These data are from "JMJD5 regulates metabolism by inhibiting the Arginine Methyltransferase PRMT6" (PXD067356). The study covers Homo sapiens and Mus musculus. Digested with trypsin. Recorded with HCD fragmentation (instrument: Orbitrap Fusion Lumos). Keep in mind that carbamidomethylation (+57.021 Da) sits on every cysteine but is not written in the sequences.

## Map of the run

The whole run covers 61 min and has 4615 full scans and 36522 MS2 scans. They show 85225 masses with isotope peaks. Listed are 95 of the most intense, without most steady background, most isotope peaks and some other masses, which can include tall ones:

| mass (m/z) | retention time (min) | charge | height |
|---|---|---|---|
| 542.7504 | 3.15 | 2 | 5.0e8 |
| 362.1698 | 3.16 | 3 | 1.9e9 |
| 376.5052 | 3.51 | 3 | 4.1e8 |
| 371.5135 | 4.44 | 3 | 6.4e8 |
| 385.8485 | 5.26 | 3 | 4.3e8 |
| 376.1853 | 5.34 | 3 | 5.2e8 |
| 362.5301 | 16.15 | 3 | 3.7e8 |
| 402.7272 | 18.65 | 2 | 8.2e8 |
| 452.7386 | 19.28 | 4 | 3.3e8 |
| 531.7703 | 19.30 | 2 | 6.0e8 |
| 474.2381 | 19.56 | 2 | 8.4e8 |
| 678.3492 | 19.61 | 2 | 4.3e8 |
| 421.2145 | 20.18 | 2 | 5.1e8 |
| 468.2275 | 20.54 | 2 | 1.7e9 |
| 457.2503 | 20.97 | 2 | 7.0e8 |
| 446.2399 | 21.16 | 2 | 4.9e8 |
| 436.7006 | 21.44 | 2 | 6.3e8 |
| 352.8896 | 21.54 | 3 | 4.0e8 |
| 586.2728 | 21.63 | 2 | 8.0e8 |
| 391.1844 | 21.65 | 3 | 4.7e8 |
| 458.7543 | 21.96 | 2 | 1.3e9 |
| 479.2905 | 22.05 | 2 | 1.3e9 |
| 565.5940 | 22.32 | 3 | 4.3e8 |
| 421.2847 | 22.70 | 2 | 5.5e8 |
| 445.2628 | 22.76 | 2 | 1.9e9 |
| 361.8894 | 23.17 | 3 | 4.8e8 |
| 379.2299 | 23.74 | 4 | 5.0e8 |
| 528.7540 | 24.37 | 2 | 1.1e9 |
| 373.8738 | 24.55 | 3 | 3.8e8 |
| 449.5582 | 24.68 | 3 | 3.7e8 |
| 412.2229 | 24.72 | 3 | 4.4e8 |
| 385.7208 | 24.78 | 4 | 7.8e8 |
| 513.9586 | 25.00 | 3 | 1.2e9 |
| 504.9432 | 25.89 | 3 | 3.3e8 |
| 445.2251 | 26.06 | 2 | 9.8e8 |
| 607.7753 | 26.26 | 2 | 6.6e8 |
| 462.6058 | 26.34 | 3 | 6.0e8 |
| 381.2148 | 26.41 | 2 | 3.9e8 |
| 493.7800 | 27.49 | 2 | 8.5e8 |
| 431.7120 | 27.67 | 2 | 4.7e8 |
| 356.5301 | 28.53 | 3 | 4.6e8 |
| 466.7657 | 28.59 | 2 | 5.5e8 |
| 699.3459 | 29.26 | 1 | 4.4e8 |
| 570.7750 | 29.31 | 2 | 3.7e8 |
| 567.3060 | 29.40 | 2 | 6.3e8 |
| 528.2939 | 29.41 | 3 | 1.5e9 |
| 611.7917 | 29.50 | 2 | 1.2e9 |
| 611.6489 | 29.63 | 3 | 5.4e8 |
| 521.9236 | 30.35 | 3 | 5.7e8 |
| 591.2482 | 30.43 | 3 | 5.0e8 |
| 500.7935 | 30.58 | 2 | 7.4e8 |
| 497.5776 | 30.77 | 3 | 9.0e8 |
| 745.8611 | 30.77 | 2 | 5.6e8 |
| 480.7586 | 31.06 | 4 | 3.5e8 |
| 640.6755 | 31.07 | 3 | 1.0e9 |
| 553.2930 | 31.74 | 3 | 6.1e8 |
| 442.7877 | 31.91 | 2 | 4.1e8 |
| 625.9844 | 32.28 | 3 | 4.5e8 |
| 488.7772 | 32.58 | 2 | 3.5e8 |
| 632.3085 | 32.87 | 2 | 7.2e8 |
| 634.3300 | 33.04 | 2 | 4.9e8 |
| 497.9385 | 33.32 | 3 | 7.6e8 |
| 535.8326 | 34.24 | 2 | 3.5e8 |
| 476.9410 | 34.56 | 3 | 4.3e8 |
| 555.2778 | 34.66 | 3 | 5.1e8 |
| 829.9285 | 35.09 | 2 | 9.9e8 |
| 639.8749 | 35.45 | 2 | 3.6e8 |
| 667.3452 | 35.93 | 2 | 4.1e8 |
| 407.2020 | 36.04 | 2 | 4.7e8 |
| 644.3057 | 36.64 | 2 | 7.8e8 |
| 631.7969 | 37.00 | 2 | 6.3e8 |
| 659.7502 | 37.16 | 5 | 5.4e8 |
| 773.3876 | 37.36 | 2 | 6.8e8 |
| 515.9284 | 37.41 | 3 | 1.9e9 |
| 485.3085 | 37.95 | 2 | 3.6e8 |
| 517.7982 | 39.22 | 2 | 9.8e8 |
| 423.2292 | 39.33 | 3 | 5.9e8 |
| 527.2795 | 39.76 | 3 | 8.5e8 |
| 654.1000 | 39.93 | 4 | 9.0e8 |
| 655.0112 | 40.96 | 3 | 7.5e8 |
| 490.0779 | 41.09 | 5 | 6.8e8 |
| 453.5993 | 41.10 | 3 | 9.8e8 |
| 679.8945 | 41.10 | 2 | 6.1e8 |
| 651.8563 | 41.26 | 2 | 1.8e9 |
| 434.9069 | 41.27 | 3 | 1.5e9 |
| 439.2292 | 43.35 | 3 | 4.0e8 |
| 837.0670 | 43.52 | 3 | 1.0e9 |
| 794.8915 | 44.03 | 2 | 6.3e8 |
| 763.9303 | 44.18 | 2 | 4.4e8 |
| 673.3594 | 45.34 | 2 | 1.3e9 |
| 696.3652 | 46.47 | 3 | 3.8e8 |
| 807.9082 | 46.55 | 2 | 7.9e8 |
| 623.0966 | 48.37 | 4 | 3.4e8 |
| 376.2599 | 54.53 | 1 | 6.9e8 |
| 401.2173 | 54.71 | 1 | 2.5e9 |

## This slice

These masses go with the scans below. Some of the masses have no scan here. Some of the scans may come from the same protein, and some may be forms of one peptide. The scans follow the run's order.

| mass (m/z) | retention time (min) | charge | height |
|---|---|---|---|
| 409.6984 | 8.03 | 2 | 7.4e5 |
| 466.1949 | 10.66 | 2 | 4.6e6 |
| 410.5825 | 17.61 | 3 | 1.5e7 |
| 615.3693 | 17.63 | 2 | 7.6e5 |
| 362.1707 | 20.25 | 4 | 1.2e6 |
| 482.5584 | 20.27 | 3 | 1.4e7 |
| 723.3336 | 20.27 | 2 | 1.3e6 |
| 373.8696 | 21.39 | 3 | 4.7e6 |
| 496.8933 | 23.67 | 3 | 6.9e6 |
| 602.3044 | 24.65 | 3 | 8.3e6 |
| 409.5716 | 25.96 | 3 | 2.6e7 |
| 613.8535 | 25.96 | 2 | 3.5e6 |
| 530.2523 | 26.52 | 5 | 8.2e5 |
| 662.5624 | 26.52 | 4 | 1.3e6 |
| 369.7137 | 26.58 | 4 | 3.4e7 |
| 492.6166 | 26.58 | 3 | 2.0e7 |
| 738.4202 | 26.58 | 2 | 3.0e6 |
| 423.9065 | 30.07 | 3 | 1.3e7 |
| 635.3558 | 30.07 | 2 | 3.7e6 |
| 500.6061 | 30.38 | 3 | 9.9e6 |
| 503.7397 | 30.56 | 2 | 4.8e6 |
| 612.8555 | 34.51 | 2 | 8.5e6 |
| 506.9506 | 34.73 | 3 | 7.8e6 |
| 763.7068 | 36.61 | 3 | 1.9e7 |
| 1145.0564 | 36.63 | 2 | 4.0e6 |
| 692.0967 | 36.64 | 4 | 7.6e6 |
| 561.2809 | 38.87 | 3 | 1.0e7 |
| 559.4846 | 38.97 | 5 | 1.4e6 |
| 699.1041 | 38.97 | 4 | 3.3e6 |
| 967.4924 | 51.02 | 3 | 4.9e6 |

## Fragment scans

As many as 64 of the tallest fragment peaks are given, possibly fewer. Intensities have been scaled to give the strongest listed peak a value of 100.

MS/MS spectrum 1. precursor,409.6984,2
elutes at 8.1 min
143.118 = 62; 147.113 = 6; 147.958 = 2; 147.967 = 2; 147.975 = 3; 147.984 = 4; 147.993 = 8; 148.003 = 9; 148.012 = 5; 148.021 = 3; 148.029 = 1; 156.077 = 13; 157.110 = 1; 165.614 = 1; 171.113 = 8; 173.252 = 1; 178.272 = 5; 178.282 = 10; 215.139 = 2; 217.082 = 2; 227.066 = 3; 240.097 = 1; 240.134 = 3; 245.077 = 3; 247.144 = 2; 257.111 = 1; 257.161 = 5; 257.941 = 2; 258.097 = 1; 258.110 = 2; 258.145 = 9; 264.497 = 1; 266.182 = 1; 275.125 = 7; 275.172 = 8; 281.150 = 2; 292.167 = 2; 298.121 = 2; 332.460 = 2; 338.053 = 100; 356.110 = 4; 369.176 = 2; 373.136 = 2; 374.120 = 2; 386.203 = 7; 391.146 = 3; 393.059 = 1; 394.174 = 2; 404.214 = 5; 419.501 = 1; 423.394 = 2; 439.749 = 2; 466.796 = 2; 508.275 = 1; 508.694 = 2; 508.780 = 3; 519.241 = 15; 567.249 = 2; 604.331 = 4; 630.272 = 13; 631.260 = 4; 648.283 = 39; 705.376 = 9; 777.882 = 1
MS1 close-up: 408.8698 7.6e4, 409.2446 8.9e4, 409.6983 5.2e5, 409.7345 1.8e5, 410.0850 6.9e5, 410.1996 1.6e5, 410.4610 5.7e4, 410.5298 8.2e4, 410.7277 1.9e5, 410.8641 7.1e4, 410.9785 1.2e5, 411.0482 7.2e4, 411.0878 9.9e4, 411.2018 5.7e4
ID: GLEDEQK
Chance of being right: 98%
Also possible: -
Protein: Cytochrome b-c1 complex subunit 6-like, mitochondrial (UQCRHL, A0A096LP55) (or a close relative)
Annotated peaks: 143.118 a2, 648.283 y5, 519.241 y4, 630.272 y5-H2O, 258.145 y2-NH3, 171.113 b2, 275.172 y2, 386.203 y3-H2O, 147.113 y1, 404.214 y3, 257.161 y2-H2O, 356.110 internal-EDE-H2O, 631.260 y5-NH3, 227.066 internal-ED-H2O, 245.077 internal-ED, 374.120 internal-EDE, 373.136 internal-DEQ, 217.082 internal-ED-CO, 258.110 internal-EQ, 240.097 internal-EQ-H2O

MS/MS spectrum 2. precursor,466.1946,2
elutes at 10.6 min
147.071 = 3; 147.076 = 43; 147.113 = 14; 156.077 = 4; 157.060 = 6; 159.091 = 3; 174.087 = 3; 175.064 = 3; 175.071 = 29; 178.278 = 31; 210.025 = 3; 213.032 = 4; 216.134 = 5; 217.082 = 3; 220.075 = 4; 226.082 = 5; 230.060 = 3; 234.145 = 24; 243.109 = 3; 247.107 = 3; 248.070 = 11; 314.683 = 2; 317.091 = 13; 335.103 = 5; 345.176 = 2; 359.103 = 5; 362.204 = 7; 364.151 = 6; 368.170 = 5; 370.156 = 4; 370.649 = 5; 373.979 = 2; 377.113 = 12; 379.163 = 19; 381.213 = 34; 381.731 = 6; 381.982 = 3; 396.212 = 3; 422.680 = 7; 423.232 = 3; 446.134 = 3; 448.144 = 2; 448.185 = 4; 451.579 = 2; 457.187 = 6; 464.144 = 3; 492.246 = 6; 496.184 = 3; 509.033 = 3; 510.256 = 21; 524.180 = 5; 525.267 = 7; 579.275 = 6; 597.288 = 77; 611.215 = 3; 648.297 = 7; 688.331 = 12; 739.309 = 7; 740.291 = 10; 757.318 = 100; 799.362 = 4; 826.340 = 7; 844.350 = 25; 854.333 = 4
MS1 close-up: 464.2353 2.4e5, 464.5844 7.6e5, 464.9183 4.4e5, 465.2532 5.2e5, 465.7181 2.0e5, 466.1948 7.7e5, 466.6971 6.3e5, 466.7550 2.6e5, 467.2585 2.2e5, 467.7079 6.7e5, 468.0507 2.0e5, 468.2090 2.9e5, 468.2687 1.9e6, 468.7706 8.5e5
ID: SSCSEFSK
Chance of being right: 99%
Also possible: -
Protein: Dedicator of cytokinesis protein 7 (DOCK7, Q96N67)
Annotated peaks: 757.318 y6, 597.288 y5, 147.076 a2, 381.213 y3, 175.071 b2, 844.350 y7, 234.145 y2, 510.256 y4, 379.163 y6 2+, 147.113 y1, 317.091 b3-H2O, 377.113 internal-CSE, 248.070 internal-SC, 740.291 y6-NH3, 826.340 y7-H2O, 739.309 y6-H2O, 422.680 y7 2+, 579.275 y5-H2O, 492.246 y4-H2O, 157.060 b2-H2O, 364.151 internal-SEF, 457.187 p-H2O 2+, 359.103 internal-CSE-H2O, 370.649 y6-NH3 2+, 524.180 internal-CSEF, 216.134 y2-H2O, 335.103 b3, 370.156 y6-H2O 2+, 220.075 internal-SC-CO, 464.144 internal-SCSE, 230.060 internal-SC-H2O, 217.082 internal-SE

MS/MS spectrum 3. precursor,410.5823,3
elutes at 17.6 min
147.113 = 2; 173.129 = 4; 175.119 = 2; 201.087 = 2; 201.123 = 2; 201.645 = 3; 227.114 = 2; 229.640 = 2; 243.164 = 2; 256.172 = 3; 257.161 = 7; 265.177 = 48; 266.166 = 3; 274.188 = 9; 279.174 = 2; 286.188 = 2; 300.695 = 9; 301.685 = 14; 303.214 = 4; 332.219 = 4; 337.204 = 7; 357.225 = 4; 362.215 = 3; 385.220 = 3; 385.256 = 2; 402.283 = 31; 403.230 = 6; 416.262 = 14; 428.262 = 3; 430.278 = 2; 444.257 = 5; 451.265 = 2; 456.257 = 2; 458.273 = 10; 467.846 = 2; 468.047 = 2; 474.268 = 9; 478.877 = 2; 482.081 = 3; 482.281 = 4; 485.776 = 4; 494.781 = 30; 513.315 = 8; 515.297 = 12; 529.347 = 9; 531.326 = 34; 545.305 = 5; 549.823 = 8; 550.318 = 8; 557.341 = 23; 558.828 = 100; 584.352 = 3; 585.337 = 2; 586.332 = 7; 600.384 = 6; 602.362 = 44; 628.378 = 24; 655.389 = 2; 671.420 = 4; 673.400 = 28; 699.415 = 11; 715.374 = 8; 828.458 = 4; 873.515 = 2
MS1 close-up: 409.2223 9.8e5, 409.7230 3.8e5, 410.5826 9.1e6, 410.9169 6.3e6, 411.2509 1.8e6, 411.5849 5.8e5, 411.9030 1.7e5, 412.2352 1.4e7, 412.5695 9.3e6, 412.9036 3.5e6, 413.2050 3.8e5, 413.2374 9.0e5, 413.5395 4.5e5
ID: ISRTVAAEVRK
Chance of being right: 99%
Also possible: -
Protein: Dedicator of cytokinesis protein 7 (DOCK7, Q96N67)
Annotated peaks: 558.828 y10 2+, 602.362 y5, 531.326 y4, 402.283 y3, 673.400 y6, 628.378 b6, 557.341 b5, 301.685 y5 2+, 699.415 b7, 458.273 b4, 529.347 a5, 550.318 y10-NH3 2+, 549.823 y10-H2O 2+, 513.315 y4-H2O, 257.161 y4-H2O 2+, 337.204 y6 2+, 600.384 a6, 444.257 internal-SRTV, 828.458 b8, 303.214 y2, 357.225 b3, 671.420 a7, 173.129 a2, 201.645 y3 2+, 385.220 internal-EVR, 428.262 internal-RTVA, 584.352 y5-H2O, 266.166 y4 2+, 873.515 y8, 585.337 y5-NH3, 430.278 a4, 279.174 b5 2+, 147.113 y1, 201.123 b2, 456.257 internal-AEVR, 201.087 internal-AE, 385.256 y3-NH3, 229.640 b4 2+, 286.188 y2-NH3, 655.389 y6-H2O

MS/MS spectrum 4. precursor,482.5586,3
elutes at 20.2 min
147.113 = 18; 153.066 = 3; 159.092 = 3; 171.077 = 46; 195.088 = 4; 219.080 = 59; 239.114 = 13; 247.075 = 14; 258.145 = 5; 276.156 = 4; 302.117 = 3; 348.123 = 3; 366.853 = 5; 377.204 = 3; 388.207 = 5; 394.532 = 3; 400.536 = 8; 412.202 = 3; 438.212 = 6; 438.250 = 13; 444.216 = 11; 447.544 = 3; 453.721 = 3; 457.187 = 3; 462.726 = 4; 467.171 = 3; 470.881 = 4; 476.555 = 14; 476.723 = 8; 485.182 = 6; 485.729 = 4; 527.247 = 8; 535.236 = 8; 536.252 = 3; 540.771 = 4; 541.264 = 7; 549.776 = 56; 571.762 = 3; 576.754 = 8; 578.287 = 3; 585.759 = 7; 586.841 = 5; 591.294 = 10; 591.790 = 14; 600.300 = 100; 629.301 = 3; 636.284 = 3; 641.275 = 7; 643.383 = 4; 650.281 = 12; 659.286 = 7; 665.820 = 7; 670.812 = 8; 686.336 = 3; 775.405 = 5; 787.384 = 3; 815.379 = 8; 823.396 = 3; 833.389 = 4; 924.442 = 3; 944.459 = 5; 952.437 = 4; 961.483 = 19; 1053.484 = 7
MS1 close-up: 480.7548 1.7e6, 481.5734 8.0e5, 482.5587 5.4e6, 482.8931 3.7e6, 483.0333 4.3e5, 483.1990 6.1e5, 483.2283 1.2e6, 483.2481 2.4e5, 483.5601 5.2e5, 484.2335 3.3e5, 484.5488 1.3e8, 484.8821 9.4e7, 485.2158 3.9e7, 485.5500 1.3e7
ID: DMTHWRQNTEK
Chance of being right: 99%
Also possible: -
Protein: Dedicator of cytokinesis protein 7 (DOCK7, Q96N67)
Annotated peaks: 600.300 y9 2+, 219.080 a2, 549.776 y8 2+, 961.483 y7, 147.113 y1, 247.075 b2, 476.555 p-H2O 3+, 591.790 y9-NH3 2+, 239.114 internal-TH, 650.281 b10 2+, 444.216 y10 3+, 591.294 y9-H2O 2+, 400.536 y9 3+, 535.236 b8 2+, 576.754 b9-H2O 2+, 541.264 y8-NH3 2+, 585.759 b9 2+, 665.820 y10 2+, 641.275 b10-H2O 2+, 485.182 b4, 366.853 y8 3+, 388.207 y6 2+, 258.145 y2-H2O, 944.459 y7-NH3, 775.405 y6, 540.771 y8-H2O 2+, 276.156 y2, 467.171 b4-H2O, 348.123 b3, 377.204 y3, 457.187 a4, 159.092 W immonium

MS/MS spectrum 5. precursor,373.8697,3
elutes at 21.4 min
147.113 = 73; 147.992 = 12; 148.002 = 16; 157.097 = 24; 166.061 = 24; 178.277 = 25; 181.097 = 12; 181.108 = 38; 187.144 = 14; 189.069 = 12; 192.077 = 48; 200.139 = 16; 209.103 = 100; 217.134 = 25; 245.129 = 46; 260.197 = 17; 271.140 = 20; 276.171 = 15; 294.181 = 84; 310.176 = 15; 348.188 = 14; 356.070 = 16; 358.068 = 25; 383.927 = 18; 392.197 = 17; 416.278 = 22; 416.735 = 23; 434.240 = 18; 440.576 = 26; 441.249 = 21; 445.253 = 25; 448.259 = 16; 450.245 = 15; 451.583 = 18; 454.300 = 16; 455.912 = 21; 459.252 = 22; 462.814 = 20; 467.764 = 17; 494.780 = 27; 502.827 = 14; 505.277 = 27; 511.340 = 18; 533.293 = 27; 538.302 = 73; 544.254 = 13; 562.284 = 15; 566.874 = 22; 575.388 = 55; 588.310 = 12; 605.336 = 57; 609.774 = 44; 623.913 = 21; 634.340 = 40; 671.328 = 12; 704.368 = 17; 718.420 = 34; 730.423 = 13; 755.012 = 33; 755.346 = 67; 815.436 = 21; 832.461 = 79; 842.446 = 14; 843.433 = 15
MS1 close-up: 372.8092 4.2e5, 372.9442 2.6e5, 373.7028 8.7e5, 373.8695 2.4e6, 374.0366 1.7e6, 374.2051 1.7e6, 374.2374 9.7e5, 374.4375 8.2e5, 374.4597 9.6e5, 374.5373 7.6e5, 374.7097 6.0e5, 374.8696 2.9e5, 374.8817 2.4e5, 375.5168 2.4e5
ID: MGVNLTRSNK
Chance of being right: 99%
Also possible: -
Protein: Pyrroline-5-carboxylate reductase 2 (PYCR2, Q96C36)
Annotated peaks: 832.461 y7, 147.113 y1, 605.336 y5, 718.420 y6, 494.780 y9 2+, 416.735 y7 2+, 815.436 y7-NH3, 348.188 y3, 189.069 b2, 588.310 y5-NH3

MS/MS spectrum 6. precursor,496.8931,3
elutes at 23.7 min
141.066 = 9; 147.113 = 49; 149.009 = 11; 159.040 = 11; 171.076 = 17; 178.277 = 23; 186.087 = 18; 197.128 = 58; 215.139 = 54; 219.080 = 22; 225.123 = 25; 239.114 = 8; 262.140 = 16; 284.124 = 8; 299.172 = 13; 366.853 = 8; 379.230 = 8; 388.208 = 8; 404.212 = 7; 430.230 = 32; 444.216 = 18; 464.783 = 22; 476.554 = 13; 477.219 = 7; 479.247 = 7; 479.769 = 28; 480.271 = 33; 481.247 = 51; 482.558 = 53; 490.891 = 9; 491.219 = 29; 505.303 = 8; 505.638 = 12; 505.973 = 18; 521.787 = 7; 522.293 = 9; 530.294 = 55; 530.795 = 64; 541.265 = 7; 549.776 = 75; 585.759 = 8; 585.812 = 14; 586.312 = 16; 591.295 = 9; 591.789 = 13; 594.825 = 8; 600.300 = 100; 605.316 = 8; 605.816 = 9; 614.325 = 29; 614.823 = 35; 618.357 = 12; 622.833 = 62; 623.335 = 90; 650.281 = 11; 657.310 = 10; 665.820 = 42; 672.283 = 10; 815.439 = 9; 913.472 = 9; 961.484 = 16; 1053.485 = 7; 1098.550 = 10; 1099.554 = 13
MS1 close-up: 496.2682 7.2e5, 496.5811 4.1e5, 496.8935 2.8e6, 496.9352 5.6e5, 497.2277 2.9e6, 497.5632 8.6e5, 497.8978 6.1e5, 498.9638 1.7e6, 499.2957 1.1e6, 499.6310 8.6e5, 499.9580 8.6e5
Relative to scan 4, this peptide measures about 43.00 Da heavier. The peaks in common include that scan's y1, y6 2+, y7, y8 2+, y8 3+, y9 2+, y10 2+ and y10 3+.
ID: [Carbamyl]-DMTHWRQNTEK
Chance of being right: 75%
Also possible: -
Protein: Dedicator of cytokinesis protein 7 (DOCK7, Q96N67), if the peptide is right
Annotated peaks: 600.300 y9 2+, 549.776 y8 2+, 481.247 y7 2+, 147.113 y1, 665.820 y10 2+, 491.219 p-NH3 3+, 444.216 y10 3+, 961.484 y7, 591.789 y9-NH3 2+, 1099.554 y8 13C, 159.040 b1, 1098.550 y8, 657.310 y10-NH3 2+, 591.295 y9-H2O 2+, 490.891 p-H2O 3+, 388.208 y6 2+, 366.853 y8 3+, 541.265 y8-NH3 2+

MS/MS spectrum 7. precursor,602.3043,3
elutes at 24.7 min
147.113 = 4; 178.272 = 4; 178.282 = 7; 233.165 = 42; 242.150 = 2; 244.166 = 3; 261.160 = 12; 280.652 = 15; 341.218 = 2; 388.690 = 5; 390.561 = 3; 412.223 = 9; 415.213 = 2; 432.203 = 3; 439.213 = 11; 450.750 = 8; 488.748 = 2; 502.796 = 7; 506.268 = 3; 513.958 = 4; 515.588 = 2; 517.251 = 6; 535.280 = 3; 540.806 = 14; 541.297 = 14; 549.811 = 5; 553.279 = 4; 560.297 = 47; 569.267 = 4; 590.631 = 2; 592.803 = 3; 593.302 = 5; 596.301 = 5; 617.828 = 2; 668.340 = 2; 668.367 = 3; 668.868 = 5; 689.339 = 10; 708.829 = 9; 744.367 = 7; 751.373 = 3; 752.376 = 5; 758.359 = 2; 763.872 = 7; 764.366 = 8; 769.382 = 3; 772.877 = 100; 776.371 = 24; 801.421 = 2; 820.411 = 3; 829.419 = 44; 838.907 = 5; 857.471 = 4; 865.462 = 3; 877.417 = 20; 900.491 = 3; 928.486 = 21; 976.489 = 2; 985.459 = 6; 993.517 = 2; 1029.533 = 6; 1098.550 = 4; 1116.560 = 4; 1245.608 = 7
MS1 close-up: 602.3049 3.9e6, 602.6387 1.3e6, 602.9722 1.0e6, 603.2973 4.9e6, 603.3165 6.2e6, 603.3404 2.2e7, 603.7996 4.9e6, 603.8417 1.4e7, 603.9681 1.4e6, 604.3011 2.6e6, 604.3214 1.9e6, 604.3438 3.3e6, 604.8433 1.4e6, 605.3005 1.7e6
ID: FLGPREEVTSEPRCK
Chance of being right: 99%
Also possible: -
Protein: NEDD4-binding protein 2-like 2 (N4BP2L2, Q92802)
Annotated peaks: 772.877 y13 2+, 560.297 y4, 829.419 b7, 233.165 a2, 776.371 y6, 928.486 b8, 877.417 y7, 280.652 y4 2+, 261.160 b2, 439.213 y7 2+, 689.339 y5, 764.366 y13-NH3 2+, 1245.608 b11, 744.367 y12 2+, 763.872 y13-H2O 2+, 1029.533 b9, 596.301 p-H2O 3+, 388.690 y6 2+, 1098.550 b10-H2O, 553.279 y14 3+, 147.113 y1, 1116.560 b10, 820.411 y14-H2O 2+, 900.491 a8, 506.268 b9-H2O 2+, 415.213 b7 2+, 801.421 a7, 488.748 y8 2+, 515.588 y13 3+, 976.489 y8, 758.359 y6-H2O

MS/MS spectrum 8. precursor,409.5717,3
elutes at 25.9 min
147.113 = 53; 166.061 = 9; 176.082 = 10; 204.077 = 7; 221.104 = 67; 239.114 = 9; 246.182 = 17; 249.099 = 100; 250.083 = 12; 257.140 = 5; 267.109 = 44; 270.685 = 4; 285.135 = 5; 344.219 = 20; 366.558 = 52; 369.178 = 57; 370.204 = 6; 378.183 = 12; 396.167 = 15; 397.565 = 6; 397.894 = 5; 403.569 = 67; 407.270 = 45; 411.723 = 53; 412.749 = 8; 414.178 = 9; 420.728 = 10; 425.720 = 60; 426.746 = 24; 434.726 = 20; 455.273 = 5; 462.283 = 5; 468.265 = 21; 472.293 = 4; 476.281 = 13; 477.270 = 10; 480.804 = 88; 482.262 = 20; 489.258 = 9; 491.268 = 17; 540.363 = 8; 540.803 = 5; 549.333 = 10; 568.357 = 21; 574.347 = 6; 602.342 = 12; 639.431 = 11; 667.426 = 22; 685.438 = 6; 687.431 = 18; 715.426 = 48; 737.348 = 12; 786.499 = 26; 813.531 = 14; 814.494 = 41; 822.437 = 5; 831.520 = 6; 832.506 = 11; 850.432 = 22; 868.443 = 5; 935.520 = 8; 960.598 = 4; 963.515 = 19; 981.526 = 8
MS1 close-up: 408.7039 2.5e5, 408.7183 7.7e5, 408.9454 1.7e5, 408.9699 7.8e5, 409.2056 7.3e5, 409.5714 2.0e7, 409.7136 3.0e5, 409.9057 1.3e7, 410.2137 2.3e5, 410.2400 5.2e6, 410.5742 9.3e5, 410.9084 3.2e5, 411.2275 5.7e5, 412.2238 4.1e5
ID: EHFGQRLLVK
Chance of being right: 85%
Also possible: EHFGQRILVK [15%]
The I/L forms fit the peaks equally well.
Protein: Dedicator of cytokinesis protein 7 (DOCK7, Q96N67) (or a close relative)
Annotated peaks for the leading candidate: 249.099 b2-H2O, 480.804 y8 2+, 403.569 p-H2O 3+, 425.720 b7-H2O 2+, 369.178 b6-H2O 2+, 147.113 y1, 366.558 y9 3+, 407.270 y7 2+, 267.109 b2, 850.432 b7-H2O, 434.726 b7 2+, 482.262 b8-H2O 2+, 963.515 b8-H2O, 246.182 y2, 491.268 b8 2+, 396.167 b3-H2O, 813.531 y7, 378.183 b6 2+, 737.348 b6-H2O, 549.333 y9 2+, 239.114 a2, 414.178 b3, 489.258 internal-FGQR, 981.526 b8, 285.135 internal-HF, 257.140 internal-HF-CO, 540.803 b9 2+, 455.273 internal-GQRL, 868.443 b7, 960.598 y8, 472.293 y8-NH3 2+

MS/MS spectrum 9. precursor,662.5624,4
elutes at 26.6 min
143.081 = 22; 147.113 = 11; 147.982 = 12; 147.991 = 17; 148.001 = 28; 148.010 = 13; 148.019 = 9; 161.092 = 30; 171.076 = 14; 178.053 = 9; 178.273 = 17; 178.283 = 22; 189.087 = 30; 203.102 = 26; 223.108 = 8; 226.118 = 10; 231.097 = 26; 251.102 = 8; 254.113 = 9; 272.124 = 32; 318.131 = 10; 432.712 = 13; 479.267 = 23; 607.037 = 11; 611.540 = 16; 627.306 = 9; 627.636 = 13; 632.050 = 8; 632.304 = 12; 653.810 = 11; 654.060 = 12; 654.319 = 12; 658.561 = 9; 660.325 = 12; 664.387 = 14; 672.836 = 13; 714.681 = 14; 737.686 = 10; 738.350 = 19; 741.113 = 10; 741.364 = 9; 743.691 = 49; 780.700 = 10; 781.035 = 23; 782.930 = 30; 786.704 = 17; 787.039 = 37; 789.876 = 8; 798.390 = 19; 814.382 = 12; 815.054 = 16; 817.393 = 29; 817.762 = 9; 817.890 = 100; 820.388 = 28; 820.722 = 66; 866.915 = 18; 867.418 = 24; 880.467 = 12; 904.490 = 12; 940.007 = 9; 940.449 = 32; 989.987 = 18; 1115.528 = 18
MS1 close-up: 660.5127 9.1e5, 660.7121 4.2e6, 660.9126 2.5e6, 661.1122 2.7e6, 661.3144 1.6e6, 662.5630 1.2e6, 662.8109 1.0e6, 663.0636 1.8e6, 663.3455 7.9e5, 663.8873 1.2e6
ID: STTESYVFHNHSNADFHRIQEK
Chance of being right: 99%
Also possible: -
Protein: NEDD4-binding protein 2-like 2 (N4BP2L2, Q92802)
Annotated peaks: 820.722 y20 3+ 13C, 743.691 y18 3+, 787.039 y19 3+ 13C, 272.124 b3-H2O, 940.449 y15 2+, 189.087 b2, 161.092 a2, 820.388 y20 3+, 867.418 y14 2+ 13C, 479.267 y7 2+, 798.390 y13 2+, 989.987 y16 2+, 866.915 y14 2+, 786.704 y19 3+, 171.076 b2-H2O, 714.681 y17 3+, 627.636 y15 3+ 13C, 672.836 y11 2+, 660.325 y16 3+, 147.113 y1, 318.131 internal-TES, 741.364 y12 2+, 627.306 y15 3+, 789.876 y13-NH3 2+

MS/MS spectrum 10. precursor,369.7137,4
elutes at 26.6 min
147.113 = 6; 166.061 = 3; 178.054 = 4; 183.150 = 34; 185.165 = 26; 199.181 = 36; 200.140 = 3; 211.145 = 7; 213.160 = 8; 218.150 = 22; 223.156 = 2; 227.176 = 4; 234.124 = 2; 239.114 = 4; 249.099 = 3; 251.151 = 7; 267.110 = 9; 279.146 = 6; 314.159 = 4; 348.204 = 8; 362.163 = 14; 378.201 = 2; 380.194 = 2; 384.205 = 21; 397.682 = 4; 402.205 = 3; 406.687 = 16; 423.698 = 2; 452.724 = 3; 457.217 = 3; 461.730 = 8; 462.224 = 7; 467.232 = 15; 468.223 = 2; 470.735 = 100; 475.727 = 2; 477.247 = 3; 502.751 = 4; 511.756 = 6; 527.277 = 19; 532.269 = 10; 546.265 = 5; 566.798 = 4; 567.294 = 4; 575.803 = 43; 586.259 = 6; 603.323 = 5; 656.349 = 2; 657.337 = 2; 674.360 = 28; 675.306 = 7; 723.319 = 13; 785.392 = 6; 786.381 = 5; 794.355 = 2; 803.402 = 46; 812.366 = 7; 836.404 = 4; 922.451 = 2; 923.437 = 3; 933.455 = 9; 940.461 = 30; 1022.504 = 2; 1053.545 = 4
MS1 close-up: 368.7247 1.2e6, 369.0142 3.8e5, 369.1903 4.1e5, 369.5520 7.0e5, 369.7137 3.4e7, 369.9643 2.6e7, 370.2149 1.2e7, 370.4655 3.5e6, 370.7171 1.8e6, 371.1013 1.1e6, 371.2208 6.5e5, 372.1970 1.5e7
ID: VLIPIHEANRDAK
Chance of being right: 99%
Also possible: -
Protein: Dedicator of cytokinesis protein 7 (DOCK7, Q96N67)
Annotated peaks: 470.735 y8 2+, 803.402 y7, 575.803 y10 2+, 199.181 internal-LI-CO, 183.150 internal-IP-CO, 940.461 y8, 674.360 y6, 185.165 a2, 218.150 y2, 384.205 y10 3+, 527.277 y9 2+, 267.110 internal-HE, 348.204 internal-PIH, 213.160 b2, 461.730 y8-H2O 2+, 211.145 internal-IP, 251.151 internal-IH, 462.224 y8-NH3 2+, 147.113 y1, 785.392 y7-H2O, 603.323 y5, 786.381 y7-NH3, 239.114 internal-HE-CO, 314.159 y8 3+, 567.294 y10-NH3 2+, 566.798 y10-H2O 2+, 227.176 internal-LI, 1053.545 y9, 402.205 y7 2+, 477.247 internal-PIHE, 457.217 internal-ANRD, 923.437 y8-NH3, 249.099 internal-HE-H2O, 200.140 y2-H2O, 657.337 y6-NH3, 223.156 internal-IH-CO, 656.349 y6-H2O, 922.451 y8-H2O, 380.194 internal-IHE

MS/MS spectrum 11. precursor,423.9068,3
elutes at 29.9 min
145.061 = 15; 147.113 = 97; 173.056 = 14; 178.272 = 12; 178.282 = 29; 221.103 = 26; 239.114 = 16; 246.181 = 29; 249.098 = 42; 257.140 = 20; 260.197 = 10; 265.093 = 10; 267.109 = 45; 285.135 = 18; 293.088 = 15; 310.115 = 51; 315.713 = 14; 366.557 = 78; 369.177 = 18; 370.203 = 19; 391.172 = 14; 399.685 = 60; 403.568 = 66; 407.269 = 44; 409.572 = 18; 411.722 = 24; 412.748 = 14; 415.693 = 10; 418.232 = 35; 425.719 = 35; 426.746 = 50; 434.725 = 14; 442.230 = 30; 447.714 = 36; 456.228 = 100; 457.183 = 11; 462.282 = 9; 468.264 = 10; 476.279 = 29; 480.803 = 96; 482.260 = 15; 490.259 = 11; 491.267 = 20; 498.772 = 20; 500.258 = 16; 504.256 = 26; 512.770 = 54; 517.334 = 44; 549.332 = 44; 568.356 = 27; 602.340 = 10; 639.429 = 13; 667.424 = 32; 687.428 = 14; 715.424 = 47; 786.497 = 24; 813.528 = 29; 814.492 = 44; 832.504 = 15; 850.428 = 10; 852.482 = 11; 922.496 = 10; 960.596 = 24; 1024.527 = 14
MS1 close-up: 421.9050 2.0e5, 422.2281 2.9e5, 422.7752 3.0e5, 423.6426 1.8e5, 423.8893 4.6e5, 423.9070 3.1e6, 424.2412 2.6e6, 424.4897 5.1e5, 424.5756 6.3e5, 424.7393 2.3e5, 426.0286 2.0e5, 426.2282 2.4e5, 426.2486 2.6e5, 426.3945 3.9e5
Relative to scan 8, this peptide measures about 43.01 Da heavier. Shared peaks include that scan's y1, y2, y7, y7 2+, y8, y8 2+, y9 2+ and y9 3+. Moved by the same mass, divided by the ion's charge: that scan's b2 to 310.115, b3 to 457.183, b6 2+ to 399.685, b7 2+ to 456.228, b8 to 1024.527.
ID: [Carbamyl]-EHFGQRLLVK
Chance of being right: 90%
Also possible: -
Protein: Dedicator of cytokinesis protein 7 (DOCK7, Q96N67) (or a close relative)
Annotated peaks: 456.228 b7 2+, 147.113 y1, 480.803 y8 2+, 366.557 y9 3+, 399.685 b6 2+, 512.770 b8 2+, 310.115 b2, 549.332 y9 2+, 407.269 y7 2+, 447.714 b7-NH3 2+, 418.232 p-NH3 3+, 813.528 y7, 246.181 y2, 504.256 b8-NH3 2+, 960.596 y8, 257.140 internal-HF-CO, 285.135 internal-HF, 145.061 a1, 1024.527 b8, 173.056 b1, 391.172 b6-NH3 2+, 457.183 b3

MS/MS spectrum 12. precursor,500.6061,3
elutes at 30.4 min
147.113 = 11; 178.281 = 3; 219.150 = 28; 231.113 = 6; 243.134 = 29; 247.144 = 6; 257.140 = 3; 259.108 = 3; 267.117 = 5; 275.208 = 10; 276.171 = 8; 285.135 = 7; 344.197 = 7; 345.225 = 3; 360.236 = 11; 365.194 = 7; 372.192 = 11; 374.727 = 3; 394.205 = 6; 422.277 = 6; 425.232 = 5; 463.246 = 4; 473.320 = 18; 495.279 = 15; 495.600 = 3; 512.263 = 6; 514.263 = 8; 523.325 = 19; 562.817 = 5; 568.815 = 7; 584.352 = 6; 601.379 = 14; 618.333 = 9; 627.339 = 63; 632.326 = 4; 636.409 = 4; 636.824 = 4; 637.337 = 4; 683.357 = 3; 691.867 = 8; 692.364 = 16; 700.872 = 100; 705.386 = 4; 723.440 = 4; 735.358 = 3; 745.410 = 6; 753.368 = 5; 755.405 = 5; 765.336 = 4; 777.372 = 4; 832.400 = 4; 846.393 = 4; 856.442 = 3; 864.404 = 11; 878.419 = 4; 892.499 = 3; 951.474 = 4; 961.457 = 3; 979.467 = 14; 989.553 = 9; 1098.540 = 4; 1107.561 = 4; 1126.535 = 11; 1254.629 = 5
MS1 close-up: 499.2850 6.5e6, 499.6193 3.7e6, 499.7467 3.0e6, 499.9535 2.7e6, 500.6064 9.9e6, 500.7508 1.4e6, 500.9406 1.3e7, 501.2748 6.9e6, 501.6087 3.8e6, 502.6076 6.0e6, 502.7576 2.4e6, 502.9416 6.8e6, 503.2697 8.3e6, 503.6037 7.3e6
ID: VFERMNSLTFKK
Chance of being right: 99%
Also possible: -
Protein: Dedicator of cytokinesis protein 7 (DOCK7, Q96N67)
Annotated peaks: 700.872 y11 2+, 627.339 y10 2+, 219.150 a2, 523.325 y4, 692.364 y11-NH3 2+, 147.113 y1, 864.404 b7, 275.208 y2, 618.333 y10-H2O 2+, 691.867 y11-H2O 2+, 276.171 internal-FK, 422.277 y3, 247.144 b2, 562.817 y9 2+, 636.409 y5, 723.440 y6, 777.372 b6, 846.393 b7-H2O

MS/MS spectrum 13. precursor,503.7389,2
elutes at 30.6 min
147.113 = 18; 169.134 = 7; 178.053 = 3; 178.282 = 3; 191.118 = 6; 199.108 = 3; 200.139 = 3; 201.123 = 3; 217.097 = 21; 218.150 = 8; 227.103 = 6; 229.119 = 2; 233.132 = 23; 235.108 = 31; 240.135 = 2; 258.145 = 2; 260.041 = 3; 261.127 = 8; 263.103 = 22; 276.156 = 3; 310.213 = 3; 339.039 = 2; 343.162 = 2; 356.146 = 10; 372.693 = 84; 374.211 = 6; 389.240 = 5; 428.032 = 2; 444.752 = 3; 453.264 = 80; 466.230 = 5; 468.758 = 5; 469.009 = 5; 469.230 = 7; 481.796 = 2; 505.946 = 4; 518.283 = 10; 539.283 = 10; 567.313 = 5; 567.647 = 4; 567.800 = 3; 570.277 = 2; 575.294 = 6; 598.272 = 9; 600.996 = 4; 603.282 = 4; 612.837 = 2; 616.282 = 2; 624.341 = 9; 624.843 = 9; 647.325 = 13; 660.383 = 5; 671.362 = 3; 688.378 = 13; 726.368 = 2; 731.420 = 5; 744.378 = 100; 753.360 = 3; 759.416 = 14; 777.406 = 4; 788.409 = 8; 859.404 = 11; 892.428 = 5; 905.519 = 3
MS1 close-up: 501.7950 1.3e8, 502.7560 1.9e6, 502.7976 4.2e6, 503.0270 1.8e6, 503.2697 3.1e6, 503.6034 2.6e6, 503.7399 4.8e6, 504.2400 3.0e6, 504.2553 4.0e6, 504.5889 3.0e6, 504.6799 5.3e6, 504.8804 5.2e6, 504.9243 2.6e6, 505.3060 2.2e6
ID: FDPEELEK
Chance of being right: 99%
Also possible: -
Protein: NEDD4-binding protein 2-like 2 (N4BP2L2, Q92802)
Annotated peaks: 744.378 y6, 372.693 y6 2+, 235.108 a2, 263.103 b2, 147.113 y1, 647.325 y5, 859.404 y7, 518.283 y4, 356.146 internal-PEE, 598.272 internal-PEELE, 469.230 internal-PEEL, 227.103 internal-PE, 389.240 y3, 199.108 internal-PE-CO, 276.156 y2, 726.368 y6-H2O, 258.145 y2-H2O

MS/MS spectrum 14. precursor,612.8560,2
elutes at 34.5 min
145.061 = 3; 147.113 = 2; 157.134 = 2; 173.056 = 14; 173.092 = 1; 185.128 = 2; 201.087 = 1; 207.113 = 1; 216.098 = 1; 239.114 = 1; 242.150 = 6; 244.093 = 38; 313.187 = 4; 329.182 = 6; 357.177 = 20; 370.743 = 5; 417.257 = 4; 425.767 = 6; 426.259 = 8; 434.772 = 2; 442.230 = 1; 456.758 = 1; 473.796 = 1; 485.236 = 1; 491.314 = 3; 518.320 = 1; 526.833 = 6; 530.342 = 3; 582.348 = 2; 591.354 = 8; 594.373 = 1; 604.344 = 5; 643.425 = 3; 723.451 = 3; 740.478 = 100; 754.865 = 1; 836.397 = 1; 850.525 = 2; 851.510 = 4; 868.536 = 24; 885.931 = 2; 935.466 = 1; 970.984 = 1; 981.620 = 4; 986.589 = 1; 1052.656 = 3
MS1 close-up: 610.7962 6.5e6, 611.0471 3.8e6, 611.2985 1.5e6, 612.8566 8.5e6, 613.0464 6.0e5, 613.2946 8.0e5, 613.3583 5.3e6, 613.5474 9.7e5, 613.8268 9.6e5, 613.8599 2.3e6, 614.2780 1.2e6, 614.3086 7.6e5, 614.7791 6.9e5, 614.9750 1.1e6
ID: [Carbamyl]-EALQPLINRK
Chance of being right: 90%
Also possible: -
Protein: Dedicator of cytokinesis protein 7 (DOCK7, Q96N67)
Annotated peaks: 740.478 y6, 244.093 b2, 868.536 y7, 357.177 b3, 173.056 b1, 426.259 y7-NH3 2+, 526.833 y9 2+, 242.150 internal-LQ, 329.182 a3, 370.743 y6 2+, 604.344 p-NH3 2+, 851.510 y7-NH3, 313.187 internal-ALQ, 981.620 y8, 417.257 y3, 1052.656 y9, 530.342 y4, 723.451 y6-NH3, 145.061 a1, 643.425 y5, 491.314 y8 2+, 185.128 internal-AL, 434.772 y7 2+, 157.134 internal-AL-CO, 147.113 y1, 594.373 internal-PLINR, 216.098 a2, 518.320 y9-NH3 2+, 485.236 b4

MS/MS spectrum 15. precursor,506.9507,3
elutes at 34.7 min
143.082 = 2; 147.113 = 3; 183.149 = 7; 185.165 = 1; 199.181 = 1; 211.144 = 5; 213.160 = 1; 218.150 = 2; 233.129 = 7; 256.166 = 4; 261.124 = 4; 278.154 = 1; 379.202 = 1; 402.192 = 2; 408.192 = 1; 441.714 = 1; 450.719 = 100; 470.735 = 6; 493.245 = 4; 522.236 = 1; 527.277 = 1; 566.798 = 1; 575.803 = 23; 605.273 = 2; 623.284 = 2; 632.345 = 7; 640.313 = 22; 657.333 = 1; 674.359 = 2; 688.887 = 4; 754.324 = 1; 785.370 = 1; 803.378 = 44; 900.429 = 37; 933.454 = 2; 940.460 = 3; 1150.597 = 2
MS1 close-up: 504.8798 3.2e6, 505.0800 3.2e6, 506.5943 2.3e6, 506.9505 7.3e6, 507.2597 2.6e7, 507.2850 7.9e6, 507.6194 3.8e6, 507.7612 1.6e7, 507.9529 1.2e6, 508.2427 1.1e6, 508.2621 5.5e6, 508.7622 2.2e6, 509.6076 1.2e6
Compared with scan 10, this peptide measures about 43.00 Da heavier. Shared peaks include scan 10's y1, y2, y6, y8, y8 2+, y9 2+ and y10 2+. Moved by the same mass: that scan's b2 to 256.166.
ID: [Carbamyl]-VLIPIHEANRDAK
Chance of being right: 90%
Also possible: -
Protein: Dedicator of cytokinesis protein 7 (DOCK7, Q96N67)
Annotated peaks: 575.803 y10 2+, 632.345 y11 2+, 470.735 y8 2+, 256.166 b2, 688.887 y12 2+, 147.113 y1, 940.460 y8, 143.082 b1, 218.150 y2, 674.359 y6, 1150.597 y10, 657.333 y6-NH3, 566.798 y10-H2O 2+, 527.277 y9 2+

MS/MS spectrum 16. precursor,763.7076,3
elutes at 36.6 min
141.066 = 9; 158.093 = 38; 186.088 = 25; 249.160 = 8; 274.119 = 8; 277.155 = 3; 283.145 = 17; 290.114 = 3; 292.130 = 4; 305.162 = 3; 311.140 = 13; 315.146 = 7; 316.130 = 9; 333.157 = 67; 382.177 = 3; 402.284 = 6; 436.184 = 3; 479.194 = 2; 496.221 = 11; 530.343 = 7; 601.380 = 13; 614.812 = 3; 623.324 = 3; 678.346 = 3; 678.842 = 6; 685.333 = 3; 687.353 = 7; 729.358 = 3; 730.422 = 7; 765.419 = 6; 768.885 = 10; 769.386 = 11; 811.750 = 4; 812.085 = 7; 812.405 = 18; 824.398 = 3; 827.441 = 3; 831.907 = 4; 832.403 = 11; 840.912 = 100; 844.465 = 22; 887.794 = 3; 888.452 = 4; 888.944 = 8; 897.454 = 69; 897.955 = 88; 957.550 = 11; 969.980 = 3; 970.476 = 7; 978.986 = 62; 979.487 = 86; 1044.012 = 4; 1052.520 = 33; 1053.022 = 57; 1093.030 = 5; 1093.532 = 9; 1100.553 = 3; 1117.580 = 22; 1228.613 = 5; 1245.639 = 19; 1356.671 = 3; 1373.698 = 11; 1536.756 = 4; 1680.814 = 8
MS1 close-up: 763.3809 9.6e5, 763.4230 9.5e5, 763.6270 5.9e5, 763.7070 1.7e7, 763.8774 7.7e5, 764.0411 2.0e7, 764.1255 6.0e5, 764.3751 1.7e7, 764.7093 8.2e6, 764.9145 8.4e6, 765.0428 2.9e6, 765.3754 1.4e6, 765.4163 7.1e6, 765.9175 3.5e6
ID: NAFYIGSYQQCINEAQRVK
Chance of being right: 99%
Also possible: -
Protein: Coatomer subunit epsilon (COPE, O14579)
Annotated peaks: 840.912 y14 2+, 897.955 y15 2+ 13C, 979.487 y16 2+ 13C, 897.454 y15 2+, 333.157 b3, 978.986 y16 2+, 1053.022 y17 2+ 13C, 158.093 a2, 1052.520 y17 2+, 186.088 b2, 844.465 y7, 1117.580 y9, 1245.639 y10, 812.405 y13 2+, 283.145 internal-FY-CO, 601.380 y5, 311.140 internal-FY, 496.221 b4, 1373.698 y11, 832.403 y14-NH3 2+, 769.386 y12 2+ 13C, 957.550 y8, 768.885 y12 2+, 316.130 b3-NH3, 888.944 y15-NH3 2+, 249.160 internal-YI-CO, 1680.814 y14, 970.476 y16-NH3 2+, 687.353 y11 2+, 730.422 y6, 315.146 b3-H2O, 530.343 y4, 402.284 y3, 678.842 y11-NH3 2+, 1228.613 y10-NH3, 292.130 internal-YQ, 1044.012 y17-NH3 2+, 888.452 y15-H2O 2+, 831.907 y14-H2O 2+, 1536.756 y12, 1100.553 y9-NH3, 305.162 a3, 1356.671 y11-NH3, 827.441 y7-NH3, 277.155 internal-YI, 623.324 y10 2+, 382.177 internal-AFY, 969.980 y16-H2O 2+, 436.184 internal-GSYQ, 678.346 y11-H2O 2+, 614.812 y10-NH3 2+, 479.194 b4-NH3

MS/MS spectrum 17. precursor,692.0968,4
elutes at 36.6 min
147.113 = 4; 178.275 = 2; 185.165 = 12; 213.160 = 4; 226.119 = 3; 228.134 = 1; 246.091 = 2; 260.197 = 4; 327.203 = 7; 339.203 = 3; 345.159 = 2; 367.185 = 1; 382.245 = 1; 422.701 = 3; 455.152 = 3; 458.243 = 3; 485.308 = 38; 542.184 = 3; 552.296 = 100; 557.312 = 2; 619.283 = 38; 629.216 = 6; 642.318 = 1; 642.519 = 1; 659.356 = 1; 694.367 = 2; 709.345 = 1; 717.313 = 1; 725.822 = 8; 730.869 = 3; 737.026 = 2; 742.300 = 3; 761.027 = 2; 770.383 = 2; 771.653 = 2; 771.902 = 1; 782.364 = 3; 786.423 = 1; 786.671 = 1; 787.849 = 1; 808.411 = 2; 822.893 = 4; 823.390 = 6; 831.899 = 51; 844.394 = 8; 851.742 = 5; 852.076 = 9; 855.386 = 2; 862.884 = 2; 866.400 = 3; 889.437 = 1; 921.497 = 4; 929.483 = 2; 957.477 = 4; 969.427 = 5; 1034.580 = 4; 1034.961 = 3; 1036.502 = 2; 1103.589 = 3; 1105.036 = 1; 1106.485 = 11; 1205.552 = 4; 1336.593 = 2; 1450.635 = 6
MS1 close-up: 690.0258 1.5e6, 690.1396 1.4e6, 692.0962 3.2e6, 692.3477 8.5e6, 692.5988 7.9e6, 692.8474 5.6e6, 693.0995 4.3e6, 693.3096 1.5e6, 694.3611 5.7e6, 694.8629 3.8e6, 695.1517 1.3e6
ID: VINMVHNLLSSHDSDPRYSDPQIK
Chance of being right: 99%
Also possible: -
Protein: Dedicator of cytokinesis protein 7 (DOCK7, Q96N67)
Annotated peaks: 552.296 y9 2+, 831.899 b15 2+, 485.308 y4, 619.283 internal-PRYSD, 185.165 a2, 852.076 y22 3+ 13C, 327.203 b3, 823.390 b15-NH3 2+, 851.742 y22 3+, 213.160 b2, 260.197 y2, 147.113 y1, 1034.580 b9, 921.497 b8, 458.243 b4, 1103.589 y9, 226.119 internal-PQ, 866.400 y15 2+, 455.152 internal-HDSD, 339.203 internal-PQI, 730.869 b13 2+, 761.027 b20 3+, 737.026 y19 3+, 694.367 b6, 808.411 b7, 1036.502 y18 2+, 246.091 internal-NM, 345.159 internal-NMV, 557.312 b5, 228.134 internal-IN, 1105.036 y19 2+, 889.437 y23 3+

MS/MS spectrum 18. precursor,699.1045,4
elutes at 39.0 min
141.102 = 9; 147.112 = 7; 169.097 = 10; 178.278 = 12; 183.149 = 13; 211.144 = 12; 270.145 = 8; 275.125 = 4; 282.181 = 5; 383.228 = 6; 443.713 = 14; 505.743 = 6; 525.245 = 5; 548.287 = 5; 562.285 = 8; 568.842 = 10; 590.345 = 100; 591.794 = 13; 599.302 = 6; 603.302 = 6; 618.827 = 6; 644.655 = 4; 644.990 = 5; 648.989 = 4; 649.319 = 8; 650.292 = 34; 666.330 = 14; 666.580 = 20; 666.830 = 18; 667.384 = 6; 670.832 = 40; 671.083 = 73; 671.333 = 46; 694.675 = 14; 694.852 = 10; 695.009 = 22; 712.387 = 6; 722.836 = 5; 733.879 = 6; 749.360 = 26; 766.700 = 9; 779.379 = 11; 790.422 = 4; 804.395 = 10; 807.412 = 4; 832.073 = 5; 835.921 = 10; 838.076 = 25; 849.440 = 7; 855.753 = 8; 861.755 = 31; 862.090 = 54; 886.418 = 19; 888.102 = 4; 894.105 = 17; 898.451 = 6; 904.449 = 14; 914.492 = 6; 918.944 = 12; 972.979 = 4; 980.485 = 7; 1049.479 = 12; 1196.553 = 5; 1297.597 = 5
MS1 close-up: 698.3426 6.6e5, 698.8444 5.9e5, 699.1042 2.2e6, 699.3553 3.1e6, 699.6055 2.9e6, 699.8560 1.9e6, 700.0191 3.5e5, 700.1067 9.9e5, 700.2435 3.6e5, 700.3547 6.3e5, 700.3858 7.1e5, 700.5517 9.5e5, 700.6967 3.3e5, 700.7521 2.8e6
ID: LPATLTDHHHLLFTFYHVSCQQK
Chance of being right: 99%
Also possible: -
Protein: Dedicator of cytokinesis protein 7 (DOCK7, Q96N67)
Annotated peaks: 671.083 y22 4+ 13C, 862.090 y21 3+ 13C, 671.333 y22 4+ 13C2, 670.832 y22 4+, 650.292 y5, 861.755 y21 3+, 749.360 y6, 838.076 y20 3+, 695.009 y16 3+ 13C, 886.418 y7, 894.105 y22 3+, 694.675 y16 3+, 904.449 y14 2+, 443.713 y7 2+, 183.149 a2, 211.144 b2, 1049.479 y8, 779.379 y12 2+, 804.395 y19 3+, 835.921 y13 2+, 694.852 p-NH3 4+, 766.700 y18 3+, 270.145 internal-PAT, 649.319 y15 3+ 13C, 562.285 b10 2+, 147.112 y1, 849.440 b8, 618.827 b11 2+, 603.302 y14 3+, 599.302 internal-PATLTD, 712.387 b7, 383.228 b4, 1196.553 y9, 525.245 y8 2+, 1297.597 y10, 282.181 b3, 722.836 y11 2+, 648.989 y15 3+, 790.422 b14-H2O 2+, 972.979 y15 2+

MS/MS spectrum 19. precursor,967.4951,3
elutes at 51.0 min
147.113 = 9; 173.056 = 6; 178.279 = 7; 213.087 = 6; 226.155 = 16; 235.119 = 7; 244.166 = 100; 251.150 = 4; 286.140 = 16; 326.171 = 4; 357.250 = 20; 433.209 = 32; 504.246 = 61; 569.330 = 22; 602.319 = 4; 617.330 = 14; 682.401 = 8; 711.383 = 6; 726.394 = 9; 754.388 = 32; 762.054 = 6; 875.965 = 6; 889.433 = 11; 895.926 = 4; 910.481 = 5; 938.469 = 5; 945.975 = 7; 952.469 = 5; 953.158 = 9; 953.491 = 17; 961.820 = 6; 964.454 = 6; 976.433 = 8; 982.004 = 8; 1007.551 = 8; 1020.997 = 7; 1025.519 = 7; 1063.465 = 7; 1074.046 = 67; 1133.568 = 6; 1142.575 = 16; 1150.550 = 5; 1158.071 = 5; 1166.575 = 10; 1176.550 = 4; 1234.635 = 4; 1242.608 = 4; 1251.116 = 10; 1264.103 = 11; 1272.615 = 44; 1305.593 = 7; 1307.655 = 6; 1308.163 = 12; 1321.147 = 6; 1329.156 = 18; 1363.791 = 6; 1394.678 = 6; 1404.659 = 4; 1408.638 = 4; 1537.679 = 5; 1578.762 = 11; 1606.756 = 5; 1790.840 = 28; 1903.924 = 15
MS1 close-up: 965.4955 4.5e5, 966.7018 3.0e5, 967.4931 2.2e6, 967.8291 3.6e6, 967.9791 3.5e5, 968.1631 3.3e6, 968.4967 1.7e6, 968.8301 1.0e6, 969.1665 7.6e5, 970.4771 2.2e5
ID: [Carbamyl]-ELFALHPSPDEEEPIERLSVPDIPK
Chance of being right: 90%
Also possible: -
Protein: Dedicator of cytokinesis protein 7 (DOCK7, Q96N67)
Annotated peaks: 244.166 y2, 1074.046 y19 2+, 504.246 b4, 1272.615 b22 2+, 433.209 b3, 754.388 b6, 569.330 y5, 357.250 y3, 1329.156 b23 2+, 226.155 y2-H2O, 286.140 b2, 1142.575 y20 2+, 617.330 b5, 1308.163 y23 2+, 1264.103 b22-NH3 2+, 1166.575 b20 2+, 726.394 a6, 147.113 y1, 982.004 y17 2+, 682.401 y12 2+, 1025.519 y18 2+, 235.119 internal-HP, 1363.791 y12, 1133.568 y20-H2O 2+, 961.820 p-NH3 3+, 875.965 y15 2+, 173.056 b1, 213.087 internal-PD, 1537.679 b13, 910.481 a8, 938.469 b8, 1158.071 b20-NH3 2+, 1150.550 b10, 1234.635 y22 2+, 251.150 internal-LH, 326.171 internal-PDI, 1408.638 b12

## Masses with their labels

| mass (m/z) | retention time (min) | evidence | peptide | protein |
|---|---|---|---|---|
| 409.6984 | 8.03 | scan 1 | GLEDEQK | UQCRHL (or a close relative) |
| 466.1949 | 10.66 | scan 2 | SSCSEFSK | DOCK7 |
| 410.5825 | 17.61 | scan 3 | ISRTVAAEVRK | DOCK7 |
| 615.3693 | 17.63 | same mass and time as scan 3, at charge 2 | ISRTVAAEVRK | DOCK7 |
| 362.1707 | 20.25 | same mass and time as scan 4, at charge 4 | DMTHWRQNTEK | DOCK7 |
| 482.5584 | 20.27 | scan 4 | DMTHWRQNTEK | DOCK7 |
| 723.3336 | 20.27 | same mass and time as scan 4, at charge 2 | DMTHWRQNTEK | DOCK7 |
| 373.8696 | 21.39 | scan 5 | MGVNLTRSNK | PYCR2 |
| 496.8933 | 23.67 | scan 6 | [Carbamyl]-DMTHWRQNTEK (uncertain) | DOCK7, if the peptide is right |
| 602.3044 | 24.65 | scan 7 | FLGPREEVTSEPRCK | N4BP2L2 |
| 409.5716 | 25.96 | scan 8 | EHFGQRLLVK | DOCK7 (or a close relative) |
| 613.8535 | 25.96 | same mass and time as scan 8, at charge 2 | EHFGQRLLVK | DOCK7 (or a close relative) |
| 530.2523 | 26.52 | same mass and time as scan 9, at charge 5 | STTESYVFHNHSNADFHRIQEK | N4BP2L2 |
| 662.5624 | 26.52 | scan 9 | STTESYVFHNHSNADFHRIQEK | N4BP2L2 |
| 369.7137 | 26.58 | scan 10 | VLIPIHEANRDAK | DOCK7 |
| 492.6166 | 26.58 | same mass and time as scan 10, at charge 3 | VLIPIHEANRDAK | DOCK7 |
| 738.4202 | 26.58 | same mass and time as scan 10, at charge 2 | VLIPIHEANRDAK | DOCK7 |
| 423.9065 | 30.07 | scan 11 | [Carbamyl]-EHFGQRLLVK | DOCK7 (or a close relative) |
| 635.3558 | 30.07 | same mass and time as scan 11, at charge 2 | [Carbamyl]-EHFGQRLLVK | DOCK7 (or a close relative) |
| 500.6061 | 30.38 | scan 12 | VFERMNSLTFKK | DOCK7 |
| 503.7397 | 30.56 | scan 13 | FDPEELEK | N4BP2L2 |
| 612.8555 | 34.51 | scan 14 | [Carbamyl]-EALQPLINRK | DOCK7 |
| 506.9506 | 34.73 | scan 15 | [Carbamyl]-VLIPIHEANRDAK | DOCK7 |
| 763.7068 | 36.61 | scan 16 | NAFYIGSYQQCINEAQRVK | COPE |
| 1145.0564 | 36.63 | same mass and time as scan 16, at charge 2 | NAFYIGSYQQCINEAQRVK | COPE |
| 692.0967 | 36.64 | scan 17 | VINMVHNLLSSHDSDPRYSDPQIK | DOCK7 |
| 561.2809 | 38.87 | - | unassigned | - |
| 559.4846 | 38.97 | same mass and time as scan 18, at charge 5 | LPATLTDHHHLLFTFYHVSCQQK | DOCK7 |
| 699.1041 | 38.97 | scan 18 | LPATLTDHHHLLFTFYHVSCQQK | DOCK7 |
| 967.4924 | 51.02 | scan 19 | [Carbamyl]-ELFALHPSPDEEEPIERLSVPDIPK | DOCK7 |

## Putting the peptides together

- Scans 2, 3, 4, 8, 10, 11, 12, 14, 15, 17, 18 and 19: 10 peptides of Dedicator of cytokinesis protein 7 (DOCK7, Q96N67). These scans cover residues 11-21, 234-268, 606-613, 636-658, 1212-1235, 1377-1388, 1447-1457, 1800-1812 and 2103-2112 of its 2140 residues. 1 of the peptides could also come from a close relative. Scan 6 may belong here too.
- Scans 7, 9 and 13: 3 peptides of NEDD4-binding protein 2-like 2 (N4BP2L2, Q92802). These scans cover residues 10-24, 28-49 and 510-517 of its 583 residues.